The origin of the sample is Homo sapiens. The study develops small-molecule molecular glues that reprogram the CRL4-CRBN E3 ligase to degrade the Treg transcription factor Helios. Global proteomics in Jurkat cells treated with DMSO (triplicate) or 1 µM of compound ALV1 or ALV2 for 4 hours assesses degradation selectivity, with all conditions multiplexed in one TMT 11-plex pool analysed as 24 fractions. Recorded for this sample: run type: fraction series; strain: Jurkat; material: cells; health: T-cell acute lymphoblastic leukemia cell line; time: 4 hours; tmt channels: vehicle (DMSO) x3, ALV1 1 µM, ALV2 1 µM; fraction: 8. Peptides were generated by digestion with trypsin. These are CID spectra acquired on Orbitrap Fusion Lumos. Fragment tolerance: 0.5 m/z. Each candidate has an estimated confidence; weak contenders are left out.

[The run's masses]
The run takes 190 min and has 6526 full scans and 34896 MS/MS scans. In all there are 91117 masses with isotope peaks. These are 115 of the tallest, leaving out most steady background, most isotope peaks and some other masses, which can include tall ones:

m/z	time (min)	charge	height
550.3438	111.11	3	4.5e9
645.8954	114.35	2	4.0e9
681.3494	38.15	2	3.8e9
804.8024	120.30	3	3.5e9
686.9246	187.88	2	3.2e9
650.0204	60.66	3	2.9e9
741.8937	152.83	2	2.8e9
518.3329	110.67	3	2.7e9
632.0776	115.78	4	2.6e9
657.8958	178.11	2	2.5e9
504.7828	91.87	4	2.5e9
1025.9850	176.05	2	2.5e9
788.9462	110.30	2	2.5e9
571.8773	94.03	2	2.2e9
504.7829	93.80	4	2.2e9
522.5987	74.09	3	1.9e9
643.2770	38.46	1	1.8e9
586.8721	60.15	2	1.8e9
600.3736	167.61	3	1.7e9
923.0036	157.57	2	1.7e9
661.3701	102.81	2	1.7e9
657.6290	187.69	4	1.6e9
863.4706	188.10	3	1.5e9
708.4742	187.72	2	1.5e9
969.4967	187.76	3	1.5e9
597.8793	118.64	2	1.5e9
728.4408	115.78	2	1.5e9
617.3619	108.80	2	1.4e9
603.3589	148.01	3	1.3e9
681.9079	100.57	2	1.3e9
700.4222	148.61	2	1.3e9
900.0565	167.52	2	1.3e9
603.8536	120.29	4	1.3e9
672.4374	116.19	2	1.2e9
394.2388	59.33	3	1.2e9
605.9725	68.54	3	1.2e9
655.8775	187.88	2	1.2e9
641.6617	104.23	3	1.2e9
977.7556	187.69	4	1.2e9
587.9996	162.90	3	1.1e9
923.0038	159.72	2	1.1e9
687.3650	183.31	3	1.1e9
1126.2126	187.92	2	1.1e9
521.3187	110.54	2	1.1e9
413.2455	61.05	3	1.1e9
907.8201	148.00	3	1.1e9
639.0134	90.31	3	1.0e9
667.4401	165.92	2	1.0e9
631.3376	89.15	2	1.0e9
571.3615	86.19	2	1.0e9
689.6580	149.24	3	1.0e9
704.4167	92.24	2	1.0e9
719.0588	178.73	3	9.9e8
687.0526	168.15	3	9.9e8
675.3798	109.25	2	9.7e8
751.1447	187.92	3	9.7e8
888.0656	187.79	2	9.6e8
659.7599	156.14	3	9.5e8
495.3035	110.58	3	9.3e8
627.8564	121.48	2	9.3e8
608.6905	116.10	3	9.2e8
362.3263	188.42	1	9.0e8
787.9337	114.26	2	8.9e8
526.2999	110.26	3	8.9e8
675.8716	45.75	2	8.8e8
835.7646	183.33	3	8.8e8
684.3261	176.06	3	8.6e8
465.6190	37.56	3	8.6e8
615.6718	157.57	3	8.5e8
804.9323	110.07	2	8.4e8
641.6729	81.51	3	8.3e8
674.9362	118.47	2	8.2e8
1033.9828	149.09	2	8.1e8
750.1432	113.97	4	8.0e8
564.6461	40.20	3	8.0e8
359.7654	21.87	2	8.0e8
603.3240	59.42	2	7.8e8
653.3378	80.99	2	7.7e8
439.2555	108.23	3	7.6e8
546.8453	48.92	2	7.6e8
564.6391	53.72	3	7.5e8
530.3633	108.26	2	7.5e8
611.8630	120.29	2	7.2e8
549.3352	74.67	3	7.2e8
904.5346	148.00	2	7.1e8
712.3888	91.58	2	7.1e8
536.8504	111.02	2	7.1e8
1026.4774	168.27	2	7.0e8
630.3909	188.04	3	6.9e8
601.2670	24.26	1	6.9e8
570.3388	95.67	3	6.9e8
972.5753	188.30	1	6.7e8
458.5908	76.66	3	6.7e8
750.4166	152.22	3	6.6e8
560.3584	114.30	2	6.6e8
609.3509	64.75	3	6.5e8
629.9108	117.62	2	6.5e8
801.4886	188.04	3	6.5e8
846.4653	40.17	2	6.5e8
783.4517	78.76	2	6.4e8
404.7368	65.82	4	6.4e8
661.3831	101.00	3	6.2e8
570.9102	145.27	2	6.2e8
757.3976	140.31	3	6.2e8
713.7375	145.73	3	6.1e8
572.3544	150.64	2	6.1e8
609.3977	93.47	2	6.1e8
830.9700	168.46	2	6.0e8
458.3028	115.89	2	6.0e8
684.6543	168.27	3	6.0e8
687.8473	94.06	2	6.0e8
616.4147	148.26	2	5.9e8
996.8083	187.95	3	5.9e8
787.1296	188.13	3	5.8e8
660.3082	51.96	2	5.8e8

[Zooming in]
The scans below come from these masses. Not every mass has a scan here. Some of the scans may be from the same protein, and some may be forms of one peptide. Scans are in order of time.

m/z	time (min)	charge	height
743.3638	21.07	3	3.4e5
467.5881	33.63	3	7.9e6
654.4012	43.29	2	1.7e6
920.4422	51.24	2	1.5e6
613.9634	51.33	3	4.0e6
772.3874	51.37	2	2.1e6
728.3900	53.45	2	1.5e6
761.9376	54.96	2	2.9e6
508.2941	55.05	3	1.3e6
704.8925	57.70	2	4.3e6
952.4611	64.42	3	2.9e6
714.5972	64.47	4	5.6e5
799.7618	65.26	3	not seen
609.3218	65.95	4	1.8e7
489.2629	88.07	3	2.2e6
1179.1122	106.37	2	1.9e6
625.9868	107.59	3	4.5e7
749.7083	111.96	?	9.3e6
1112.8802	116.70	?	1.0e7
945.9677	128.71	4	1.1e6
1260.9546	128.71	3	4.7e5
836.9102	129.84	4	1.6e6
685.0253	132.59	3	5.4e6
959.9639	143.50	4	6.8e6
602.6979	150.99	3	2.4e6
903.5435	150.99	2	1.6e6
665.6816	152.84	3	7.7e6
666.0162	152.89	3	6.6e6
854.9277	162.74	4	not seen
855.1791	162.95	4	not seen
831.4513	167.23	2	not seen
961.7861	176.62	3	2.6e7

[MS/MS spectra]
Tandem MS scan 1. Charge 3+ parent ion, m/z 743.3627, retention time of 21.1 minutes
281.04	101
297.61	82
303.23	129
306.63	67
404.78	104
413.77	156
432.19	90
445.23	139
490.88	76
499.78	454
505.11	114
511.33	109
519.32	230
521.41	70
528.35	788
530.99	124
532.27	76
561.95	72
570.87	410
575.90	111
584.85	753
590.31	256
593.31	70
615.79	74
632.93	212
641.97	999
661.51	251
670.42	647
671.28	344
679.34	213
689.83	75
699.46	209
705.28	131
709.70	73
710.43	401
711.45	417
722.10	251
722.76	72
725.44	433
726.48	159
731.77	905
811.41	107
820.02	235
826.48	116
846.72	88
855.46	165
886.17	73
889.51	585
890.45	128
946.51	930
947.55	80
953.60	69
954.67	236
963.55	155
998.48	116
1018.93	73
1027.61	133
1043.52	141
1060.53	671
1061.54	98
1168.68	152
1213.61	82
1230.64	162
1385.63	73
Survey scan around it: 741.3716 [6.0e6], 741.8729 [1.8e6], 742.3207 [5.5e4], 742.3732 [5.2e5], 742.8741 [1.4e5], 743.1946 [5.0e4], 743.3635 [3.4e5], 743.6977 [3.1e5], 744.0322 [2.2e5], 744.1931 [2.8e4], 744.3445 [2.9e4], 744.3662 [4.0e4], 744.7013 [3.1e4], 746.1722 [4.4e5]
Candidate: [TMT6plex]-SGHTLTGDGLNGPSDASEQR [99%]
Peak annotations: 303.23 -> y2 | 432.19 -> y3 | 519.32 -> y4 | 590.31 -> y5 | 705.28 -> y6 | 889.51 -> y8 | 445.23 -> y8^2 | 946.51 -> y9 | 1060.53 -> y10 | 530.99 -> y10^2 | 1230.64 -> y12 | 615.79 -> y12^2 | 511.33 -> b3 | 306.63 -> b4^2 | 725.44 -> b5 | 826.48 -> b6 | 413.77 -> b6^2 | 998.48 -> b8 | 499.78 -> b8^2 | 528.35 -> b9^2 | 1168.68 -> b10 | 584.85 -> b10^2 | 641.97 -> b11^2 | 670.42 -> b12^2 | 820.02 -> b15^2 | 855.46 -> b16^2 | 963.55 -> b18^2 | 1043.52 -> y10-17 | 1213.61 -> y12-17 | 1385.63 -> y14-17 | 575.90 -> b10-18^2 | 632.93 -> b11-18^2 | 661.51 -> b12-18^2 | 954.67 -> b18-18^2 | 1027.61 -> b19^2 or a9 | 726.48 -> b5 iso1 | 890.45 -> y8 iso1 | 1061.54 -> y10 iso1

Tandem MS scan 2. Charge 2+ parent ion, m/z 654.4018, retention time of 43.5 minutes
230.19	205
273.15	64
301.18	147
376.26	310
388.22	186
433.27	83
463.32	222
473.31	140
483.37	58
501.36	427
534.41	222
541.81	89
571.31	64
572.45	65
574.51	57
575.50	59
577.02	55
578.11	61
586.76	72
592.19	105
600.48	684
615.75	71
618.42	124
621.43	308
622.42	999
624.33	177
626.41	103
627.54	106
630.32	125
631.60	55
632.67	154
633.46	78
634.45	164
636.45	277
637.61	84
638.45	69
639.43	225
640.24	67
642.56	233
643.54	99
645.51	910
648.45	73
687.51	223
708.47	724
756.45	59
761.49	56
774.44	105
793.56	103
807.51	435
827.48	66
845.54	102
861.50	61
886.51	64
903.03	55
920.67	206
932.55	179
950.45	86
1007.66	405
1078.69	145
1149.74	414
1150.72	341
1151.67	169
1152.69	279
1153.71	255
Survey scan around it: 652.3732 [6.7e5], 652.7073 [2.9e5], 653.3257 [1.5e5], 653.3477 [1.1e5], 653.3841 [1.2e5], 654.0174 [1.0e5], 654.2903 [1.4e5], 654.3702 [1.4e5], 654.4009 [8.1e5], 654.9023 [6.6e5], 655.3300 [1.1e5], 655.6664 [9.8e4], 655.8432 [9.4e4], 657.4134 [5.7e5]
Candidate: [TMT6plex]-ASLVSSASK[TMT6plex] [99%]
Peak annotations: 376.26 -> y1 | 463.32 -> y2 | 534.41 -> y3 | 621.43 -> y4 | 708.47 -> y5 | 807.51 -> y6 | 920.67 -> y7 | 1007.66 -> y8 | 301.18 -> b1 | 388.22 -> b2 | 501.36 -> b3 | 600.48 -> b4 | 687.51 -> b5 | 774.44 -> b6 | 845.54 -> b7 | 932.55 -> b8 | 483.37 -> b3-18 | 756.45 -> b6-18 | 827.48 -> b7-18 | 273.15 -> a1 | 473.31 -> a3 | 572.45 -> a4 | 645.51 -> p-18^2

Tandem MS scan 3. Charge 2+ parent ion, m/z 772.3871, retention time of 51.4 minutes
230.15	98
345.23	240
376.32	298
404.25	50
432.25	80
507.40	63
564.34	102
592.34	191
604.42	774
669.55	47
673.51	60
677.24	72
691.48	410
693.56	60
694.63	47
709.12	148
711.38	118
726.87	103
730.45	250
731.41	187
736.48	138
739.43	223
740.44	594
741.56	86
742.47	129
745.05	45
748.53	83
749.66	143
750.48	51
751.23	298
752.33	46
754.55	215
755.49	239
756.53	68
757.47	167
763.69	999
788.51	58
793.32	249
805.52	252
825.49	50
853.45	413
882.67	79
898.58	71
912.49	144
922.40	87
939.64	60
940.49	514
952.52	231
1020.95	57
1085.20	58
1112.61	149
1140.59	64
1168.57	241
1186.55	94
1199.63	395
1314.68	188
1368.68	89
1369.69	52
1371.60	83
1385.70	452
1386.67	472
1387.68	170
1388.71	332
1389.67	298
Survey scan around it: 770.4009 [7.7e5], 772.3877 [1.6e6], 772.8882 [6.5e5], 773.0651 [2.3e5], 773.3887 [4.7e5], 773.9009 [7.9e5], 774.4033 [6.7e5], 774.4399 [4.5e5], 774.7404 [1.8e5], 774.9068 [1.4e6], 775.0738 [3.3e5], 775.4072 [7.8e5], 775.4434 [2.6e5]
Candidate: [TMT6plex]-DSC[Carbamidomethyl]FNSPMK[TMT6plex] [99%]
Peak annotations: 376.32 -> y1 | 507.40 -> y2 | 604.42 -> y3 | 691.48 -> y4 | 805.52 -> y5 | 952.52 -> y6 | 1112.61 -> y7 | 1199.63 -> y8 | 345.23 -> b1 | 432.25 -> b2 | 592.34 -> b3 | 739.43 -> b4 | 853.45 -> b5 | 940.49 -> b6 | 1168.57 -> b8 | 673.51 -> y4-18 | 788.51 -> y5-17 | 922.40 -> b6-18 | 404.25 -> a2 | 564.34 -> a3 | 711.38 -> a4 | 825.49 -> a5 | 912.49 -> a6 | 1140.59 -> a8 | 763.69 -> p-18^2

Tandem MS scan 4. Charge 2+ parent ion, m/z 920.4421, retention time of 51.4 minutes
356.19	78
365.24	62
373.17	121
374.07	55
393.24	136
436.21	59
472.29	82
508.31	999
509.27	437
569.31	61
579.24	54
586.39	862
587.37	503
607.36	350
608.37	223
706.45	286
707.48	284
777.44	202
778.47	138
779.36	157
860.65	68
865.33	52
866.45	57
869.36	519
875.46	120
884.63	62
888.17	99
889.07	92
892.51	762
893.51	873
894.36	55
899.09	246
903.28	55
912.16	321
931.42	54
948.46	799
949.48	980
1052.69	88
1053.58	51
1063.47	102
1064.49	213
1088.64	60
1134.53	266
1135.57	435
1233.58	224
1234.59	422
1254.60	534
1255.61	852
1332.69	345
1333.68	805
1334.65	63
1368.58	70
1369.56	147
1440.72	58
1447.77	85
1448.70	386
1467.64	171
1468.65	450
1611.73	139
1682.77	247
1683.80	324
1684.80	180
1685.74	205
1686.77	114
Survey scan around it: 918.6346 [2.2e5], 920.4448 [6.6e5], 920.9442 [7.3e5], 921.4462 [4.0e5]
Candidate: [TMT6plex]-YDVVADC[Carbamidomethyl]SDNVPTR [99%]
Peak annotations: 373.17 -> y3 | 472.29 -> y4 | 586.39 -> y5 | 948.46 -> y8 | 1063.47 -> y9 | 1134.53 -> y10 | 1233.58 -> y11 | 1332.69 -> y12 | 1447.77 -> y13 | 393.24 -> b1 | 508.31 -> b2 | 607.36 -> b3 | 706.45 -> b4 | 777.44 -> b5 | 892.51 -> b6 | 1052.69 -> b7 | 1254.60 -> b9 | 1368.58 -> b10 | 1467.64 -> b11 | 356.19 -> y3-17 | 569.31 -> y5-17 | 931.42 -> y8-17 | 875.46 -> b6-17 | 365.24 -> a1 | 579.24 -> a3 | 509.27 -> b2 iso1 | 1053.58 -> b7 iso1

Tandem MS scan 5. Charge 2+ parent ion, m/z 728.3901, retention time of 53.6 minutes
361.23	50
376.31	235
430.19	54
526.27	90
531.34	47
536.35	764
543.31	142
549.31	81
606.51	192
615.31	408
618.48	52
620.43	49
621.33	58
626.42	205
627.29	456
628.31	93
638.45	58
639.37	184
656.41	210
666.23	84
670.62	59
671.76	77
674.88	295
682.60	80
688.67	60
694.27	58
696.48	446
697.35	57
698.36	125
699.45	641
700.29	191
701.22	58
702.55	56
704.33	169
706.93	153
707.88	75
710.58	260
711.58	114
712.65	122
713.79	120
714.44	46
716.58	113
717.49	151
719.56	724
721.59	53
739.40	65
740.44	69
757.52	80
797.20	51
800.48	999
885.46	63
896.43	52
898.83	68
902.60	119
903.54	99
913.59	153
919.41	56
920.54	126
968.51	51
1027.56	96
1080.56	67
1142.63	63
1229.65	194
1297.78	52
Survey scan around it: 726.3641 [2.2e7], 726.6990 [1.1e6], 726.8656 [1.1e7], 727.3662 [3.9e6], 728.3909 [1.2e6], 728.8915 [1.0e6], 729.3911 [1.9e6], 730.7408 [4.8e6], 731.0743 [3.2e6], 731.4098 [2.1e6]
Candidate: IISDNLTYC[Carbamidomethyl]K[TMT6plex] [99%]
Peak annotations: 376.31 -> y1 | 536.35 -> y2 | 699.45 -> y3 | 800.48 -> y4 | 913.59 -> y5 | 1027.56 -> y6 | 1142.63 -> y7 | 1229.65 -> y8 | 615.31 -> y8^2 | 543.31 -> b5 | 656.41 -> b6 | 757.52 -> b7 | 920.54 -> b8 | 1080.56 -> b9 | 896.43 -> y5-17 | 606.51 -> y8-18^2 | 526.27 -> b5-17 | 638.45 -> b6-18 | 639.37 -> b6-17 | 739.40 -> b7-18 | 740.44 -> b7-17 | 902.60 -> b8-18 | 719.56 -> p-18^2 | 700.29 -> y3 iso1

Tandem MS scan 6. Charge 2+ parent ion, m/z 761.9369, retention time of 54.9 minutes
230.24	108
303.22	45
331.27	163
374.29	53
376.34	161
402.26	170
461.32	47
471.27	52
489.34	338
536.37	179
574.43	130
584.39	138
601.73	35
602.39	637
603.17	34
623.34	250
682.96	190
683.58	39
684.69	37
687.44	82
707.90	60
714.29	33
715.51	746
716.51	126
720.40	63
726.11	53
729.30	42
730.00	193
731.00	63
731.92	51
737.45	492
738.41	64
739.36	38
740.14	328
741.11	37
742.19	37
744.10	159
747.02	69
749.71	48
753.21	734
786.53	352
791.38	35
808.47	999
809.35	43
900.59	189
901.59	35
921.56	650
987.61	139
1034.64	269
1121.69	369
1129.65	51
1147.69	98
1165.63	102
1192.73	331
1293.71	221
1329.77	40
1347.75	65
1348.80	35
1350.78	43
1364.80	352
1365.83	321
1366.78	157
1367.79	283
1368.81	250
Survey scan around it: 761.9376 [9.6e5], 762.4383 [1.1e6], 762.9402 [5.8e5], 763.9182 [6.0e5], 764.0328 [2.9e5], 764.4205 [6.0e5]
Candidate: [TMT6plex]-TASLIANSC[Carbamidomethyl]K[TMT6plex] [99%]
Peak annotations: 376.34 -> y1 | 536.37 -> y2 | 623.34 -> y3 | 737.45 -> y4 | 808.47 -> y5 | 921.56 -> y6 | 1034.64 -> y7 | 1121.69 -> y8 | 1192.73 -> y9 | 331.27 -> b1 | 402.26 -> b2 | 489.34 -> b3 | 602.39 -> b4 | 715.51 -> b5 | 786.53 -> b6 | 900.59 -> b7 | 987.61 -> b8 | 1147.69 -> b9 | 720.40 -> y4-17 | 791.38 -> y5-17 | 471.27 -> b3-18 | 584.39 -> b4-18 | 1129.65 -> b9-18 | 303.22 -> a1 | 374.29 -> a2 | 574.43 -> a4 | 753.21 -> p-18^2 | 716.51 -> b5 iso1 | 738.41 -> y4 iso1 | 809.35 -> y5 iso1 | 901.59 -> b7 iso1

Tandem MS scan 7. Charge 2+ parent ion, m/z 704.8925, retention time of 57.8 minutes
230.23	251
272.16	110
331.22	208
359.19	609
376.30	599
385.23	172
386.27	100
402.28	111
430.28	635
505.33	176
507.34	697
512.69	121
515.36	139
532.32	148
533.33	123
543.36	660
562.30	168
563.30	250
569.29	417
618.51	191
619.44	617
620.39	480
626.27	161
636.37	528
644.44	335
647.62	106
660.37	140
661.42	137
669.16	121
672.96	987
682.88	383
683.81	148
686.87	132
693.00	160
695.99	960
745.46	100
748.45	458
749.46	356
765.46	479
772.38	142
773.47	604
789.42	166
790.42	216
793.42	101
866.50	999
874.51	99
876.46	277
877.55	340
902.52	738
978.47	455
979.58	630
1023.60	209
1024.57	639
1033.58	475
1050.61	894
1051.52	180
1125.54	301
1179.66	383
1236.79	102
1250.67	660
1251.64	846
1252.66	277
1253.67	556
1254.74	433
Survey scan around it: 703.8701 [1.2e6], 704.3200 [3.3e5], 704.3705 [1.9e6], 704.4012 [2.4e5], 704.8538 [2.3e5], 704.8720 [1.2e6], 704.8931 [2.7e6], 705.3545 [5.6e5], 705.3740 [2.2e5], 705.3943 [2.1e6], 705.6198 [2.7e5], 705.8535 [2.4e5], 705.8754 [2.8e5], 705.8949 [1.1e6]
Candidate: [TMT6plex]-EALTEEMK[TMT6plex] [99%]
Peak annotations: 376.30 -> y1 | 507.34 -> y2 | 636.37 -> y3 | 765.46 -> y4 | 866.50 -> y5 | 979.58 -> y6 | 1050.61 -> y7 | 359.19 -> b1 | 430.28 -> b2 | 543.36 -> b3 | 644.44 -> b4 | 773.47 -> b5 | 902.52 -> b6 | 1033.58 -> b7 | 331.22 -> a1 | 402.28 -> a2 | 515.36 -> a3 | 745.46 -> a5 | 874.51 -> a6 | 695.99 -> p-18^2 | 1051.52 -> y7 iso1

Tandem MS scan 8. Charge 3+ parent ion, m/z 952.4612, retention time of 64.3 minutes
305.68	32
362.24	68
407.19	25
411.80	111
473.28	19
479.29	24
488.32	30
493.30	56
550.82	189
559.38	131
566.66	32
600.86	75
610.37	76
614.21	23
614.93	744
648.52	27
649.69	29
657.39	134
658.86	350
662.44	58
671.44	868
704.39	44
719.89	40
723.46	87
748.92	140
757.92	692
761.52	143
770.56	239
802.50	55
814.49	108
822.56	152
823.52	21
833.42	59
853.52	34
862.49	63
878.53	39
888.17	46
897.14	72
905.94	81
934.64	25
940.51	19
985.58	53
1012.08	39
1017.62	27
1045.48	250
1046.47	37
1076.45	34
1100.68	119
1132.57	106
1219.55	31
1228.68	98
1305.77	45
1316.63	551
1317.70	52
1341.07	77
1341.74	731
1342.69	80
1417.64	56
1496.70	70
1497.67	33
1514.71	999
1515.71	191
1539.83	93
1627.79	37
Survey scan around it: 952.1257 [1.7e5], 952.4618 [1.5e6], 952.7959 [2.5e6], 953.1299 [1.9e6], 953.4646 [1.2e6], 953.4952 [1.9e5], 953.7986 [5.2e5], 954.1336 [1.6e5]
Candidate: [TMT6plex]-EGGHIVYDQLPTPSSPDESENQAR [99%]
Peak annotations: 488.32 -> y4 | 704.39 -> y6 | 833.42 -> y7 | 1045.48 -> y9 | 1132.57 -> y10 | 1219.55 -> y11 | 1316.63 -> y12 | 658.86 -> y12^2 | 1417.64 -> y13 | 1514.71 -> y14 | 757.92 -> y14^2 | 1627.79 -> y15 | 814.49 -> y15^2 | 878.53 -> y16^2 | 1017.62 -> y18^2 | 473.28 -> b3 | 610.37 -> b4 | 305.68 -> b4^2 | 723.46 -> b5 | 362.24 -> b5^2 | 822.56 -> b6 | 411.80 -> b6^2 | 985.58 -> b7 | 493.30 -> b7^2 | 1100.68 -> b8 | 550.82 -> b8^2 | 1228.68 -> b9 | 614.93 -> b9^2 | 1341.74 -> b10 | 671.44 -> b10^2 | 719.89 -> b11^2 | 1539.83 -> b12 | 770.56 -> b12^2 | 862.49 -> b14^2 | 905.94 -> b15^2 | 1012.08 -> b17^2 | 1305.77 -> b22^2 | 1496.70 -> y14-18 | 748.92 -> y14-18^2 | 761.52 -> b12-18^2 | 853.52 -> b14-18^2 | 897.14 -> b15-18^2 | 823.52 -> b6 iso1 | 1046.47 -> y9 iso1 | 1317.70 -> y12 iso1 | 1342.69 -> b10 iso1 | 1515.71 -> y14 iso1

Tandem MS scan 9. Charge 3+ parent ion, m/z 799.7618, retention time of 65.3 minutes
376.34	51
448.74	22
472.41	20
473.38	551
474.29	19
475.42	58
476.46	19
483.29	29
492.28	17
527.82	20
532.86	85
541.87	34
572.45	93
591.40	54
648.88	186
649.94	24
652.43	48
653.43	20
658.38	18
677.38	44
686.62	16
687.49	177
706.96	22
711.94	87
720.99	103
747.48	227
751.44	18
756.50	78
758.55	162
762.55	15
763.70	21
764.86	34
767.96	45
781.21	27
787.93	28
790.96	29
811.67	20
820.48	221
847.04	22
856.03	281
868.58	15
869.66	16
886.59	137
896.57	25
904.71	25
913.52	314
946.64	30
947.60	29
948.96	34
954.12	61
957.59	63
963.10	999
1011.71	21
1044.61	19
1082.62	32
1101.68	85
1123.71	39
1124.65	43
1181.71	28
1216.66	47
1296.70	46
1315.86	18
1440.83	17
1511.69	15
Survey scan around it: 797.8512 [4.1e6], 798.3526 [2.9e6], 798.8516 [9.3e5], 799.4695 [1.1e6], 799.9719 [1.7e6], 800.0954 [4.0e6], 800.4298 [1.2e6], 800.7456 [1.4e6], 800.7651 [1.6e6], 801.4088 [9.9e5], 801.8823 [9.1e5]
Candidate: [TMT6plex]-ELHTADSVVN[Deamidated]GSAQADVPK[TMT6plex] [99%]
Peak annotations: 376.34 -> y1 | 473.38 -> y2 | 572.45 -> y3 | 687.49 -> y4 | 758.55 -> y5 | 886.59 -> y6 | 957.59 -> y7 | 1044.61 -> y8 | 1101.68 -> y9 | 1216.66 -> y10 | 1315.86 -> y11 | 472.41 -> b2 | 896.57 -> b6 | 448.74 -> b6^2 | 1082.62 -> b8 | 541.87 -> b8^2 | 1181.71 -> b9 | 1296.70 -> b10 | 648.88 -> b10^2 | 677.38 -> b11^2 | 1440.83 -> b12 | 720.99 -> b12^2 | 756.50 -> b13^2 | 820.48 -> b14^2 | 856.03 -> b15^2 | 913.52 -> b16^2 | 963.10 -> b17^2 | 532.86 -> b8-18^2 | 711.94 -> b12-18^2 | 747.48 -> b13-18^2 | 847.04 -> b15-18^2 | 954.12 -> b17-18^2 | 474.29 -> y2 iso1

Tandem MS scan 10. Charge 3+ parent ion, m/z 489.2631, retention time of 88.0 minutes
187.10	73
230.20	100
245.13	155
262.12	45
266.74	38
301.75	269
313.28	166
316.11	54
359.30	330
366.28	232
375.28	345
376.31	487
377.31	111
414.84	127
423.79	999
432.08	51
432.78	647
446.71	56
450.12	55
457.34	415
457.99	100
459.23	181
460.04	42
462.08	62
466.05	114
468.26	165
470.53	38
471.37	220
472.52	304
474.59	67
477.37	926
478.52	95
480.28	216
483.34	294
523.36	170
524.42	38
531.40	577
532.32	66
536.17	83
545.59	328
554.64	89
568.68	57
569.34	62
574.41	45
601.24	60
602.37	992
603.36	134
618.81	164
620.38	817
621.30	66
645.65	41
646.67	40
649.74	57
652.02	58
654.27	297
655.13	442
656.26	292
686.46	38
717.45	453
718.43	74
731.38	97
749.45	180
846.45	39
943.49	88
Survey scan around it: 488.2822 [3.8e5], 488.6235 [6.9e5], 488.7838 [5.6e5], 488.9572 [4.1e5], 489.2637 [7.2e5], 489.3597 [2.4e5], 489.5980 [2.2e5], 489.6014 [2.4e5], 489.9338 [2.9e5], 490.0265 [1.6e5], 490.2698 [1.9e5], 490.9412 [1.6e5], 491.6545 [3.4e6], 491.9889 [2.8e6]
Candidate: [TMT6plex]-GPFADEN[Ammonia-loss]FK[TMT6plex] [75%]
Peak annotations: 376.31 -> y1 | 523.36 -> y2 | 620.38 -> y3 | 749.45 -> y4 | 375.28 -> y4^2 | 432.78 -> y5^2 | 468.26 -> y6^2 | 531.40 -> b3 | 301.75 -> b4^2 | 717.45 -> b5 | 359.30 -> b5^2 | 846.45 -> b6 | 423.79 -> b6^2 | 943.49 -> b7 | 472.52 -> b7^2 | 545.59 -> b8^2 | 731.38 -> y4-18 | 459.23 -> y6-18^2 | 414.84 -> b6-18^2 | 366.28 -> b2-18 or y4-18^2 | 602.37 -> b4 or y3-18 | 483.34 -> p-18^3 | 377.31 -> y1 iso1 | 524.42 -> y2 iso1 | 532.32 -> b3 iso1 | 621.30 -> y3 iso1 | 718.43 -> b5 iso1

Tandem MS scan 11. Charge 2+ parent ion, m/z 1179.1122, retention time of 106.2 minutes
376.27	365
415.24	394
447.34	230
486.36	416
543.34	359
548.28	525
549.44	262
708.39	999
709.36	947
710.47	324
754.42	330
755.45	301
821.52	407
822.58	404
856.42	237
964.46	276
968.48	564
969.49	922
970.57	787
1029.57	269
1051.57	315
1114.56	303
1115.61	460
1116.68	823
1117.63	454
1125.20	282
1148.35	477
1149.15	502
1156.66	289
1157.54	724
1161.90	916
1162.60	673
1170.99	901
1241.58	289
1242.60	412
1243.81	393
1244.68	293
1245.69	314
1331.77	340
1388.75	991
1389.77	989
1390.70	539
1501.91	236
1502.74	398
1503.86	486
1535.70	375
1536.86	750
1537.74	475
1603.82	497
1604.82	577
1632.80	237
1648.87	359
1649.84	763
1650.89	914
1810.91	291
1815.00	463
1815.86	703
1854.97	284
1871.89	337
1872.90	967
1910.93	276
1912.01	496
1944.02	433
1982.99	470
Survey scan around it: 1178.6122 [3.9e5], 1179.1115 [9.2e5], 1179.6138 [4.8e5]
Candidate: no reliable match

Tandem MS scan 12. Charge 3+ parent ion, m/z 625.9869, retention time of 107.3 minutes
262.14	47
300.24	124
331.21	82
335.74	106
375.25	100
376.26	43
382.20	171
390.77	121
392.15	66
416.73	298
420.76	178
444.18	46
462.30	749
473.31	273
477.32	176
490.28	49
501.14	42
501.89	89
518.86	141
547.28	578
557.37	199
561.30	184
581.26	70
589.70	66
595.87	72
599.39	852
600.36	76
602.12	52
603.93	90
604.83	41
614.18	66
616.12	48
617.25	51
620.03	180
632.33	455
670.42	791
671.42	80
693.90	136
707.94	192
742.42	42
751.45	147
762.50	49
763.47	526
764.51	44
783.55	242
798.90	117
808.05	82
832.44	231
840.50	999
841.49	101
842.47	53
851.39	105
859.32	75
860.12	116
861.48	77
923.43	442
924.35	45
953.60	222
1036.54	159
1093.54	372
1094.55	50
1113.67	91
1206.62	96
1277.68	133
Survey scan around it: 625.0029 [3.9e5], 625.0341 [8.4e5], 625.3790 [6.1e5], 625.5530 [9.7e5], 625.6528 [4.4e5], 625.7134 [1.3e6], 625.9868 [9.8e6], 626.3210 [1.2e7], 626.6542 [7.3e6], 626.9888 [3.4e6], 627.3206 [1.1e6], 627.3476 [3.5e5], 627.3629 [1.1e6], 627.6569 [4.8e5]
Candidate: [TMT6plex]-EMAAMC[Carbamidomethyl]LGLAHSLSR [99%]
Peak annotations: 262.14 -> y2 | 375.25 -> y3 | 599.39 -> y5 | 300.24 -> y5^2 | 670.42 -> y6 | 335.74 -> y6^2 | 783.55 -> y7 | 392.15 -> y7^2 | 840.50 -> y8 | 420.76 -> y8^2 | 953.60 -> y9 | 477.32 -> y9^2 | 1113.67 -> y10 | 557.37 -> y10^2 | 693.90 -> y13^2 | 490.28 -> b2 | 561.30 -> b3 | 632.33 -> b4 | 763.47 -> b5 | 382.20 -> b5^2 | 923.43 -> b6 | 1036.54 -> b7 | 518.86 -> b7^2 | 1093.54 -> b8 | 547.28 -> b8^2 | 1206.62 -> b9 | 603.93 -> b9^2 | 1277.68 -> b10 | 707.94 -> b11^2 | 751.45 -> b12^2 | 808.05 -> b13^2 | 851.39 -> b14^2 | 581.26 -> y5-18 | 742.42 -> b12-18^2 | 798.90 -> b13-18^2 | 331.21 -> a1 | 462.30 -> y4 or a2 | 620.03 -> p-18^3 | 600.36 -> y5 iso1 | 671.42 -> y6 iso1 | 764.51 -> b5 iso1 | 841.49 -> y8 iso1 | 924.35 -> b6 iso1 | 1094.55 -> b8 iso1

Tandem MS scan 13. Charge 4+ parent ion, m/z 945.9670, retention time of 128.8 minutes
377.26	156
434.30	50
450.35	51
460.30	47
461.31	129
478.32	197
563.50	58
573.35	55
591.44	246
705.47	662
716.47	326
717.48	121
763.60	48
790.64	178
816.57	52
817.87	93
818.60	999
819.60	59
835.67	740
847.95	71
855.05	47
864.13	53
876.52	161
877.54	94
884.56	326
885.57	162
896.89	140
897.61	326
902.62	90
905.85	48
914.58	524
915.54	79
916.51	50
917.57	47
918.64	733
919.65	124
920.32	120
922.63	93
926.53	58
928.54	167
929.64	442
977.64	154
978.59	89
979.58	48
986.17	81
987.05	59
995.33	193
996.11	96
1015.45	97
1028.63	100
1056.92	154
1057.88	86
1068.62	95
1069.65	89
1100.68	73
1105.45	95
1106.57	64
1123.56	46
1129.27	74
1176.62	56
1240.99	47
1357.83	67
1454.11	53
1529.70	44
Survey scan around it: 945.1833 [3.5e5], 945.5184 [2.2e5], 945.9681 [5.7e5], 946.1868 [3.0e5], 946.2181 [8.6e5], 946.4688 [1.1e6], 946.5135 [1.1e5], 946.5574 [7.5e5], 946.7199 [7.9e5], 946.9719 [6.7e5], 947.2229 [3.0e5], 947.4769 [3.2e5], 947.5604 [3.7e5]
Candidate: [TMT6plex]-SGSPPTQPSPASDSGSGYVPGSVSAAFVTC[Carbamidomethyl]PNEK[TMT6plex] [90%]
Peak annotations: 716.47 -> y4 | 876.52 -> y5 | 977.64 -> y6 | 1056.92 -> y18^2 | 461.31 -> b3 | 884.56 -> b7 | 1068.62 -> b9 | 835.67 -> b16^2 | 864.13 -> b17^2 | 995.33 -> b19^2 | 855.05 -> b17-18^2 | 986.17 -> b19-18^2 | 717.48 -> y4 iso1 | 877.54 -> y5 iso1 | 885.57 -> b7 iso1 | 978.59 -> y6 iso1

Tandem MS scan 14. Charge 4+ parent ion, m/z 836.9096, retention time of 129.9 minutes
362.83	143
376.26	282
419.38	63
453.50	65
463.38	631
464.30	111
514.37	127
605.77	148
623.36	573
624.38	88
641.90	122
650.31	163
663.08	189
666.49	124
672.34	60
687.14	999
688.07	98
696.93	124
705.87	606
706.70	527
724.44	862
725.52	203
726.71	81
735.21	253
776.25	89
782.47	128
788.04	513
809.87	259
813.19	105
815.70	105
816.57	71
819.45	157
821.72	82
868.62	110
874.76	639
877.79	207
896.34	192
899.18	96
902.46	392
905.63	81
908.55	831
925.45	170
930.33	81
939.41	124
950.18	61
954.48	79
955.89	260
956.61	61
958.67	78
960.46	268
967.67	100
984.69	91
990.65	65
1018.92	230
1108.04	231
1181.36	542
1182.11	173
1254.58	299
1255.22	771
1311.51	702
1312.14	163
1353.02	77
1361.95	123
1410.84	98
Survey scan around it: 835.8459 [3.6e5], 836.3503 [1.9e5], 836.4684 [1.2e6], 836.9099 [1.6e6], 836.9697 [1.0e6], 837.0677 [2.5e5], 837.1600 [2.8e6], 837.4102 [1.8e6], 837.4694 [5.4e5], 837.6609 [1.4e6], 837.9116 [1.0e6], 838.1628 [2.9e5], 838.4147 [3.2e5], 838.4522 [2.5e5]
Candidate: [TMT6plex]-HSAPGLLSM[Oxidation]ANSGPSTN[Deamidated]GC[Carbamidomethyl]QFFITC[Carbamidomethyl]SK[TMT6plex] [60%] / [TMT6plex]-HSAPGLLSM[Oxidation]AN[Deamidated]SGPSTNGC[Carbamidomethyl]QFFITC[Carbamidomethyl]SK[TMT6plex] [35%]
The peaks do not settle the modification site.
Peak annotations for the first candidate: 376.26 -> y1 | 463.38 -> y2 | 623.36 -> y3 | 724.44 -> y4 | 362.83 -> y4^2 | 419.38 -> y5^2 | 984.69 -> y6 | 939.41 -> y14^2 | 967.67 -> y15^2 | 1410.84 -> y24^2 | 905.63 -> b7 | 453.50 -> b7^2 | 605.77 -> b10^2 | 663.08 -> b11^2 | 735.21 -> b13^2 | 877.79 -> b16^2 | 1181.36 -> b21^2 | 1254.58 -> b22^2 | 1311.51 -> b23^2 | 819.45 -> y5-18 | 958.67 -> y15-18^2 | 868.62 -> b16-18^2 | 954.48 -> b18-18^2 | 464.30 -> y2 iso1 | 624.38 -> y3 iso1 | 725.52 -> y4 iso1

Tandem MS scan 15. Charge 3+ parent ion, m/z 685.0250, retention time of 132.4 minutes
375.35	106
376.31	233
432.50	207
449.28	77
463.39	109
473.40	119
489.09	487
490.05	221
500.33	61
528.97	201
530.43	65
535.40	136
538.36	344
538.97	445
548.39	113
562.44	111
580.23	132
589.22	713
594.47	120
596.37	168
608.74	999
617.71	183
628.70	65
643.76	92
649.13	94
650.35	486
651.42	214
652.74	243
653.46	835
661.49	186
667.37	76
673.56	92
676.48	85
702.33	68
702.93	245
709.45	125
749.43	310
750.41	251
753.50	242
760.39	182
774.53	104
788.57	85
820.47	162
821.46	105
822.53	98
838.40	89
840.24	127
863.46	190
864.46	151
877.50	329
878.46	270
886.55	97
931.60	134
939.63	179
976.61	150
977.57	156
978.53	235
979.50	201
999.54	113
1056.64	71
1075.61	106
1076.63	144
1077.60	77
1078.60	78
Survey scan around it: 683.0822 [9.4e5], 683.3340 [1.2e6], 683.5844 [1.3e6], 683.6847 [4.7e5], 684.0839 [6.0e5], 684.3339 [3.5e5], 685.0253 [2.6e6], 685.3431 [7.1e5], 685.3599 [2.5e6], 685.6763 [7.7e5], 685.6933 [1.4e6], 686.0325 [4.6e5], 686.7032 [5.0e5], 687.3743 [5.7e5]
Candidate: [TMT6plex]-YNENLLVTGAVDC[Carbamidomethyl]SLR [99%]
Peak annotations: 535.40 -> y4 | 650.35 -> y5 | 749.43 -> y6 | 820.47 -> y7 | 877.50 -> y8 | 978.53 -> y9 | 709.45 -> y13^2 | 863.46 -> b5 | 976.61 -> b6 | 1075.61 -> b7 | 538.36 -> b7^2 | 589.22 -> b8^2 | 702.33 -> b11^2 | 840.24 -> b13^2 | 530.43 -> y10-18^2 | 375.35 -> y3 or y6^2 | 652.74 -> y12^2 or b10^2 | 651.42 -> y5 iso1 | 821.46 -> y7 iso1

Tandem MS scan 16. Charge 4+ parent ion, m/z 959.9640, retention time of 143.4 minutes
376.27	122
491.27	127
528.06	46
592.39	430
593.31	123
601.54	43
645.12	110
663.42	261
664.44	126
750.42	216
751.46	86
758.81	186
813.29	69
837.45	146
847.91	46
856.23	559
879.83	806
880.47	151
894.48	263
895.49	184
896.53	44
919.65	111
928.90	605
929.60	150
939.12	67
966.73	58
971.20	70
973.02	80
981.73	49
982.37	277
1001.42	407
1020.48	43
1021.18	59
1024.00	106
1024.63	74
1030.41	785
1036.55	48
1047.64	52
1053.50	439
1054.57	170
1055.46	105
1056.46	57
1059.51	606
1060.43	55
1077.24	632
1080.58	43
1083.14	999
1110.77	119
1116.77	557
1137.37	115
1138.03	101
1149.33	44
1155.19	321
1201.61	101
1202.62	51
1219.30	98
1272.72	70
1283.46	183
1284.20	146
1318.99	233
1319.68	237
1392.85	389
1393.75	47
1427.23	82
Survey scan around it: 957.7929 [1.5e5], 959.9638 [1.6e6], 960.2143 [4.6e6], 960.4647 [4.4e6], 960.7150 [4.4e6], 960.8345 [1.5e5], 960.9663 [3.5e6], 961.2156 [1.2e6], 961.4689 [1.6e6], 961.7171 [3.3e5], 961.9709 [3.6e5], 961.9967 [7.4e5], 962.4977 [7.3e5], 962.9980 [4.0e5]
Candidate: [TMT6plex]-RLDC[Carbamidomethyl]AAC[Carbamidomethyl]GERPTVTDLLDYEAFC[Carbamidomethyl]GSSATDK[TMT6plex] [99%]
Peak annotations: 376.27 -> y1 | 491.27 -> y2 | 592.39 -> y3 | 663.42 -> y4 | 750.42 -> y5 | 837.45 -> y6 | 894.48 -> y7 | 1054.57 -> y8 | 528.06 -> y8^2 | 1201.61 -> y9 | 601.54 -> y9^2 | 1272.72 -> y10 | 966.73 -> b15^2 | 1137.37 -> b18^2 | 1283.46 -> b20^2 | 1318.99 -> b21^2 | 879.83 -> b21^3 | 928.90 -> b22^3 | 1036.55 -> y8-18 | 758.81 -> b11^2 or b18^3 | 593.31 -> y3 iso1 | 664.44 -> y4 iso1 | 751.46 -> y5 iso1 | 895.49 -> y7 iso1 | 1055.46 -> y8 iso1 | 1202.62 -> y9 iso1

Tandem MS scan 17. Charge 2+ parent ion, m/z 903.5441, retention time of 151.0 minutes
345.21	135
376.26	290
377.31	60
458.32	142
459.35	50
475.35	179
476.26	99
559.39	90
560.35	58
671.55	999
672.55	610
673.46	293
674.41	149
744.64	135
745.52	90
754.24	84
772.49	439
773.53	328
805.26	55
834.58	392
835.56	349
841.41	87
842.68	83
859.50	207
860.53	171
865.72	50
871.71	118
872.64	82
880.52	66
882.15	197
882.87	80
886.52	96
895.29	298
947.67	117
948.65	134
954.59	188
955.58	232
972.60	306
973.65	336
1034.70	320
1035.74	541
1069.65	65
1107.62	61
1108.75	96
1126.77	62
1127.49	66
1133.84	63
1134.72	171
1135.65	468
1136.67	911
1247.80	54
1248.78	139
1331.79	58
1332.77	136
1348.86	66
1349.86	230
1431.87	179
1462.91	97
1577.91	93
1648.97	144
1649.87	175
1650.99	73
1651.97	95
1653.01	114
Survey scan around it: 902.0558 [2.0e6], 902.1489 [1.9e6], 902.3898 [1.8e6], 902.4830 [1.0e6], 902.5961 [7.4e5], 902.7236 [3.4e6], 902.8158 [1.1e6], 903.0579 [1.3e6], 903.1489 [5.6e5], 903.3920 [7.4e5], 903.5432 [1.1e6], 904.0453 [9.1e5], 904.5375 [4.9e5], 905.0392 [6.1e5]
Candidate: [TMT6plex]-DITNVSLYPVVK[TMT6plex] [99%]
Peak annotations: 376.26 -> y1 | 475.35 -> y2 | 671.55 -> y4 | 834.58 -> y5 | 947.67 -> y6 | 1034.70 -> y7 | 1133.84 -> y8 | 1247.80 -> y9 | 1348.86 -> y10 | 345.21 -> b1 | 458.32 -> b2 | 559.39 -> b3 | 673.46 -> b4 | 772.49 -> b5 | 859.50 -> b6 | 972.60 -> b7 | 1135.65 -> b8 | 841.41 -> b6-18 | 954.59 -> b7-18 | 955.58 -> b7-17 | 1107.62 -> a8 | 377.31 -> y1 iso1 | 459.35 -> b2 iso1 | 674.41 -> b4 iso1

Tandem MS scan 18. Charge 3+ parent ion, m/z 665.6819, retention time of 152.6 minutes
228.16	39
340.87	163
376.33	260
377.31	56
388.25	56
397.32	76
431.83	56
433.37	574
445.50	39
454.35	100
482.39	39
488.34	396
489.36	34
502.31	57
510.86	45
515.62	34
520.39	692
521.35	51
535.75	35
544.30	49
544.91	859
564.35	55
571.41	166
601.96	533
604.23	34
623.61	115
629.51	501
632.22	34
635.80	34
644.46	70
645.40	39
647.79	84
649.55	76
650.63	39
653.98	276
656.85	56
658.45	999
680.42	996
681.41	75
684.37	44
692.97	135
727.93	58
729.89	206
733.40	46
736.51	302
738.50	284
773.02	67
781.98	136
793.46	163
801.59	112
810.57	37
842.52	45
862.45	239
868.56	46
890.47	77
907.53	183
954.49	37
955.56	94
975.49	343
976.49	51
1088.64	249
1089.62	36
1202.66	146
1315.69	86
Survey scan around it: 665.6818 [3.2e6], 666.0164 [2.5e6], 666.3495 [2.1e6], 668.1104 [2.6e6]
Candidate: [TMT6plex]-ENMEELLNLC[Carbamidomethyl]SGK[TMT6plex] [99%]
Peak annotations: 376.33 -> y1 | 433.37 -> y2 | 520.39 -> y3 | 680.42 -> y4 | 340.87 -> y4^2 | 793.46 -> y5 | 397.32 -> y5^2 | 907.53 -> y6 | 454.35 -> y6^2 | 510.86 -> y7^2 | 604.23 -> b3 | 733.40 -> b4 | 862.45 -> b5 | 975.49 -> b6 | 488.34 -> b6^2 | 1088.64 -> b7 | 544.91 -> b7^2 | 1202.66 -> b8 | 601.96 -> b8^2 | 1315.69 -> b9 | 658.45 -> b9^2 | 738.50 -> b10^2 | 781.98 -> b11^2 | 890.47 -> y6-17 | 649.55 -> b9-18^2 | 773.02 -> b11-18^2 | 801.59 -> b12-18^2 | 377.31 -> y1 iso1 | 521.35 -> y3 iso1 | 681.41 -> y4 iso1 | 976.49 -> b6 iso1 | 1089.62 -> b7 iso1

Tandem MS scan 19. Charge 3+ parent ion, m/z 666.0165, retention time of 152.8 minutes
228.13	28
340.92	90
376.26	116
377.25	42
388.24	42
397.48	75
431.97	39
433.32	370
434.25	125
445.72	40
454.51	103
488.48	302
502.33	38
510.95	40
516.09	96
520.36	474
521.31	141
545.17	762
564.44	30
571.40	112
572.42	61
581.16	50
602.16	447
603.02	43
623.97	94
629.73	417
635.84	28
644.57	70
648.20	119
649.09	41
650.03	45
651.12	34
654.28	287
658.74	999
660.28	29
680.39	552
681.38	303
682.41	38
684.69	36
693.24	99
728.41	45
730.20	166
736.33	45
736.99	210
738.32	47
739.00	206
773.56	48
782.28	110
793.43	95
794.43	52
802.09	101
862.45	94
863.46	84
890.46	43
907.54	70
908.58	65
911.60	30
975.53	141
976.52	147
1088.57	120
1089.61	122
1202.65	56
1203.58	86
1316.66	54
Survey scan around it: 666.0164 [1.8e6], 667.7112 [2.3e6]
Candidate: [TMT6plex]-ENMEELLNLC[Carbamidomethyl]SGK[TMT6plex] at M+1 [75%] / [TMT6plex]-EN[Deamidated]MEELLNLC[Carbamidomethyl]SGK[TMT6plex] [20%]
The extra dalton could be deamidation or an isotope peak.
Peak annotations for the first candidate: 376.26 -> y1 | 433.32 -> y2 | 520.36 -> y3 | 680.39 -> y4 | 340.92 -> y4^2 | 793.43 -> y5 | 397.48 -> y5^2 | 907.54 -> y6 | 454.51 -> y6^2 | 510.95 -> y7^2 | 862.45 -> b5 | 975.53 -> b6 | 488.48 -> b6^2 | 1088.57 -> b7 | 545.17 -> b7^2 | 1202.65 -> b8 | 602.16 -> b8^2 | 658.74 -> b9^2 | 738.32 -> b10^2 | 782.28 -> b11^2 | 890.46 -> y6-17 | 377.25 -> y1 iso1 | 434.25 -> y2 iso1 | 521.31 -> y3 iso1 | 681.38 -> y4 iso1 | 794.43 -> y5 iso1

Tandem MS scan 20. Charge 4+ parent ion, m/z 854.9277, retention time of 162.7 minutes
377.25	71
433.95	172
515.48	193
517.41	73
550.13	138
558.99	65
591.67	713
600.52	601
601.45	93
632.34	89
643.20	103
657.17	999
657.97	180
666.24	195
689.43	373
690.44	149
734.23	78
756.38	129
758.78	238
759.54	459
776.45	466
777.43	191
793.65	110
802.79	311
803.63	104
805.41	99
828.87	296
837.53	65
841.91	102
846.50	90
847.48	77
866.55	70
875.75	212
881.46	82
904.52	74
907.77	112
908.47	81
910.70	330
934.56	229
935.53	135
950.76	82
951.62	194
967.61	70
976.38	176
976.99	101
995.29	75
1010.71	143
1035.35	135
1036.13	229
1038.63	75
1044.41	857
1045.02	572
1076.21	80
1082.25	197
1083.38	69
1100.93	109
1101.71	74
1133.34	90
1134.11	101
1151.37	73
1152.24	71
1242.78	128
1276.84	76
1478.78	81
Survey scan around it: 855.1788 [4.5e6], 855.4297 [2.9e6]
Candidate: [TMT6plex]-GHESIIYSTIWSPHIPGC[Carbamidomethyl]FASASGDQTLR [99%]
Peak annotations: 517.41 -> y4 | 632.34 -> y5 | 689.43 -> y6 | 776.45 -> y7 | 934.56 -> y9 | 907.77 -> y17^2 | 1100.93 -> y20^2 | 1151.37 -> y21^2 | 377.25 -> b5^2 | 866.55 -> b6 | 433.95 -> b6^2 | 515.48 -> b7^2 | 558.99 -> b8^2 | 666.24 -> b10^2 | 802.79 -> b12^2 | 976.38 -> b15^2 | 1133.34 -> b18^2 | 828.87 -> b20^3 | 881.46 -> b22^3 | 657.17 -> y12^2 or b10-18^2 | 690.44 -> y6 iso1 | 777.43 -> y7 iso1 | 935.53 -> y9 iso1

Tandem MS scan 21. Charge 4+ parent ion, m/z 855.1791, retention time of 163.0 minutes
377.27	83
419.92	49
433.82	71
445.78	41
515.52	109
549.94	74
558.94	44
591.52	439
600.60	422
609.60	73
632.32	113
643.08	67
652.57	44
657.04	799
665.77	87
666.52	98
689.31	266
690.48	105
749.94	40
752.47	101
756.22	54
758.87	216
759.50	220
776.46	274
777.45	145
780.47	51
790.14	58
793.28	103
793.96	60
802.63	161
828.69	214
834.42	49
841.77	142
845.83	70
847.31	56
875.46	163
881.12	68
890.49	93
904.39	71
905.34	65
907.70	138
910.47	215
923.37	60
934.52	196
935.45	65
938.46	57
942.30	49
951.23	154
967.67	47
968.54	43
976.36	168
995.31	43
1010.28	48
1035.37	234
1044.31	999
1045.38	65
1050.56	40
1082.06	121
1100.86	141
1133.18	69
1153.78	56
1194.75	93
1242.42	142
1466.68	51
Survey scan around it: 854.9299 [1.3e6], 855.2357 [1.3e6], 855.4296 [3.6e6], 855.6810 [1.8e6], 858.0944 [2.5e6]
Candidate: [TMT6plex]-GHESIIYSTIWSPHIPGC[Carbamidomethyl]FASASGDQTLR at M+1 [99%]
Peak annotations: 632.32 -> y5 | 689.31 -> y6 | 776.46 -> y7 | 847.31 -> y8 | 934.52 -> y9 | 657.04 -> y12^2 | 1466.68 -> y14 | 907.70 -> y17^2 | 951.23 -> y18^2 | 1100.86 -> y20^2 | 1194.75 -> y22^2 | 377.27 -> b5^2 | 433.82 -> b6^2 | 515.52 -> b7^2 | 558.94 -> b8^2 | 609.60 -> b9^2 | 665.77 -> b10^2 | 758.87 -> b11^2 | 802.63 -> b12^2 | 976.36 -> b15^2 | 1133.18 -> b18^2 | 1242.42 -> b20^2 | 828.69 -> b20^3 | 600.60 -> b9-18^2 | 910.47 -> b14-18^2 or b23^3 | 690.48 -> y6 iso1 | 777.45 -> y7 iso1 | 935.45 -> y9 iso1

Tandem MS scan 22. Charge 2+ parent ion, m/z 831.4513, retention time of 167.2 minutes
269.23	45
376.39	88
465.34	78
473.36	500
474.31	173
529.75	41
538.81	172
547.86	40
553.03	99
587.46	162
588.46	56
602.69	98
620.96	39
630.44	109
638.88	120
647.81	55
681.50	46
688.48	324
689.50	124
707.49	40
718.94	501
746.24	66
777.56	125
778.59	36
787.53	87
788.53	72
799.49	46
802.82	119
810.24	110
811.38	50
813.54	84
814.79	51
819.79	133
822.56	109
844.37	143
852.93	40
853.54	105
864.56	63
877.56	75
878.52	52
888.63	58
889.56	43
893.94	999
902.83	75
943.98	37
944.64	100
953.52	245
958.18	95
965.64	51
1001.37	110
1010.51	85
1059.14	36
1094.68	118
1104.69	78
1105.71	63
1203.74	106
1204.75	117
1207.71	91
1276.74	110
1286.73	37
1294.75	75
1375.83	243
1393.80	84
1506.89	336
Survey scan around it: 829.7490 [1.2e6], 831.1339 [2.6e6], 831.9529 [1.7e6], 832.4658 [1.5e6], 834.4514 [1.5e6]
Candidate: [TMT6plex]-ESALFSTELSVLH [90%]
Peak annotations: 269.23 -> y2 | 630.44 -> b4 | 777.56 -> b5 | 864.56 -> b6 | 965.64 -> b7 | 1094.68 -> b8 | 1207.71 -> b9 | 1294.75 -> b10 | 1393.80 -> b11 | 1506.89 -> b12 | 1276.74 -> b10-18 | 1375.83 -> b11-18 | 822.56 -> p-18^2 | 778.59 -> b5 iso1

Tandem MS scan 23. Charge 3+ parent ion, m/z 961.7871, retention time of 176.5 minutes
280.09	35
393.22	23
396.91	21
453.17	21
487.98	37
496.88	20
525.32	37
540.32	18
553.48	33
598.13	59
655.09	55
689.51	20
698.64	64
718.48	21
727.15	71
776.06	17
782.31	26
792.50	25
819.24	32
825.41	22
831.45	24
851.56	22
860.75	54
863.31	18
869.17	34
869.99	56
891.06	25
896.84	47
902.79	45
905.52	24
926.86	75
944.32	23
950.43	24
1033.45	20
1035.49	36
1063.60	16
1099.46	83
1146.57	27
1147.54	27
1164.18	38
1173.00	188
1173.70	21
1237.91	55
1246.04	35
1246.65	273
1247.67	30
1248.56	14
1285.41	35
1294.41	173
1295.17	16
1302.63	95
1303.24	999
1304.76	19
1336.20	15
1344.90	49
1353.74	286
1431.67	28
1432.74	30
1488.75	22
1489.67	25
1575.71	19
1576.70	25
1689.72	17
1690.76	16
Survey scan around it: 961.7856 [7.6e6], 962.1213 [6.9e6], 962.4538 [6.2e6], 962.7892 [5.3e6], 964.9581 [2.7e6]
Candidate: [TMT6plex]-HSAPGLLSMANSGPSTNGC[Carbamidomethyl]QFFITC[Carbamidomethyl] [99%]
Peak annotations: 280.09 -> y2 | 393.22 -> y3 | 540.32 -> y4 | 1146.57 -> y9 | 1431.67 -> y12 | 1488.75 -> y13 | 1575.71 -> y14 | 1689.72 -> y15 | 525.32 -> b3 | 792.50 -> b6 | 396.91 -> b6^2 | 905.52 -> b7 | 496.88 -> b8^2 | 655.09 -> b11^2 | 698.64 -> b12^2 | 727.15 -> b13^2 | 819.24 -> b15^2 | 1099.46 -> b20^2 | 1173.00 -> b21^2 | 1246.04 -> b22^2 | 1302.63 -> b23^2 | 1432.74 -> y12 iso1 | 1489.67 -> y13 iso1 | 1690.76 -> y15 iso1

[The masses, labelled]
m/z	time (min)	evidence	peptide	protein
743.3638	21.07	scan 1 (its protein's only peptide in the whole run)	[TMT6plex]-SGHTLTGDGLNGPSDASEQR	MAGI3 (rests on one peptide)
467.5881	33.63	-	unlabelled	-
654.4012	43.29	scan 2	[TMT6plex]-ASLVSSASK[TMT6plex]	CLSPN
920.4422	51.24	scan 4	[TMT6plex]-YDVVADC[Carbamidomethyl]SDNVPTR	MOCS3
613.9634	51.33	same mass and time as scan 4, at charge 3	[TMT6plex]-YDVVADC[Carbamidomethyl]SDNVPTR	MOCS3
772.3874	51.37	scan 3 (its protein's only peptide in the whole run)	[TMT6plex]-DSC[Carbamidomethyl]FNSPMK[TMT6plex]	IL1RAP (rests on one peptide)
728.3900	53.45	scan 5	IISDNLTYC[Carbamidomethyl]K[TMT6plex]	NOP58
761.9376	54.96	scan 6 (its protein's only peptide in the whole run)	[TMT6plex]-TASLIANSC[Carbamidomethyl]K[TMT6plex]	PDSS1 (rests on one peptide)
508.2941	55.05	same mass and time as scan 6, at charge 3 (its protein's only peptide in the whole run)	[TMT6plex]-TASLIANSC[Carbamidomethyl]K[TMT6plex]	PDSS1 (rests on one peptide)
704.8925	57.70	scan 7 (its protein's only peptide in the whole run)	[TMT6plex]-EALTEEMK[TMT6plex]	PPP1R21 (rests on one peptide)
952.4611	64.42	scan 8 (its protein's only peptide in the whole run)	[TMT6plex]-EGGHIVYDQLPTPSSPDESENQAR	ARG2 (rests on one peptide)
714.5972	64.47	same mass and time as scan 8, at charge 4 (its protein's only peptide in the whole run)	[TMT6plex]-EGGHIVYDQLPTPSSPDESENQAR	ARG2 (rests on one peptide)
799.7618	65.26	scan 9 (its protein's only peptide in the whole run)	[TMT6plex]-ELHTADSVVN[Deamidated]GSAQADVPK[TMT6plex]	KTI12 (rests on one peptide)
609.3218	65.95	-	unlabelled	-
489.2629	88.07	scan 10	[TMT6plex]-GPFADEN[Ammonia-loss]FK[TMT6plex] (uncertain)	PPIH, if the peptide is right
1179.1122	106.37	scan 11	unlabelled	-
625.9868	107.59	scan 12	[TMT6plex]-EMAAMC[Carbamidomethyl]LGLAHSLSR	NOP58
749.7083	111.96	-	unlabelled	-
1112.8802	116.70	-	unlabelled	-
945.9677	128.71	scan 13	[TMT6plex]-SGSPPTQPSPASDSGSGYVPGSVSAAFVTC[Carbamidomethyl]PNEK[TMT6plex]	CUTA
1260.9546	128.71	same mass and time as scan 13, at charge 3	[TMT6plex]-SGSPPTQPSPASDSGSGYVPGSVSAAFVTC[Carbamidomethyl]PNEK[TMT6plex]	CUTA
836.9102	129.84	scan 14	[TMT6plex]-HSAPGLLSM[Oxidation]ANSGPSTN[Deamidated]GC[Carbamidomethyl]QFFITC[Carbamidomethyl]SK[TMT6plex] (site uncertain)	PPIH
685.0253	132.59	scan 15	[TMT6plex]-YNENLLVTGAVDC[Carbamidomethyl]SLR	PEX7
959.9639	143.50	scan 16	[TMT6plex]-RLDC[Carbamidomethyl]AAC[Carbamidomethyl]GERPTVTDLLDYEAFC[Carbamidomethyl]GSSATDK[TMT6plex]	MOCS3
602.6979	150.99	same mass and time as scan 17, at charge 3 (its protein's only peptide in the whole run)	[TMT6plex]-DITNVSLYPVVK[TMT6plex]	SGO1 (rests on one peptide)
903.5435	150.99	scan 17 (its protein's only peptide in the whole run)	[TMT6plex]-DITNVSLYPVVK[TMT6plex]	SGO1 (rests on one peptide)
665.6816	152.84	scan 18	[TMT6plex]-ENMEELLNLC[Carbamidomethyl]SGK[TMT6plex]	CLSPN
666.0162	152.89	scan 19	[TMT6plex]-ENMEELLNLC[Carbamidomethyl]SGK[TMT6plex] at M+1 (uncertain)	CLSPN
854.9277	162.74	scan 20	[TMT6plex]-GHESIIYSTIWSPHIPGC[Carbamidomethyl]FASASGDQTLR	PEX7
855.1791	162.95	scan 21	[TMT6plex]-GHESIIYSTIWSPHIPGC[Carbamidomethyl]FASASGDQTLR at M+1	PEX7
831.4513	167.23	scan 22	[TMT6plex]-ESALFSTELSVLH	NELFB
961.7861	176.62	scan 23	[TMT6plex]-HSAPGLLSMANSGPSTNGC[Carbamidomethyl]QFFITC[Carbamidomethyl]	PPIH

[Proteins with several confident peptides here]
- Scans 2, 18 and 19: 2 peptides of Claspin (CLSPN, Q9HAW4). These scans cover residues 816-824 and 935-947 of its 1339 residues.
- Scans 4 and 16: 2 peptides of Adenylyltransferase and sulfurtransferase MOCS3 (MOCS3, O95396). These scans cover residues 173-186 and 294-323 of its 460 residues.
- Scans 5 and 12: 2 peptides of Nucleolar protein 58 (NOP58, Q9Y2X3). These scans cover residues 134-148 and 197-206 of its 529 residues.
- Scans 14 and 23: 2 peptides of Peptidyl-prolyl cis-trans isomerase H (PPIH, O43447). These scans cover residues 104-130 of its 177 residues. Scan 10 may belong here too.
- Scans 15, 20 and 21: 2 peptides of Peroxisomal targeting signal 2 receptor (PEX7, O00628). These scans cover residues 153-181 and 209-224 of its 323 residues.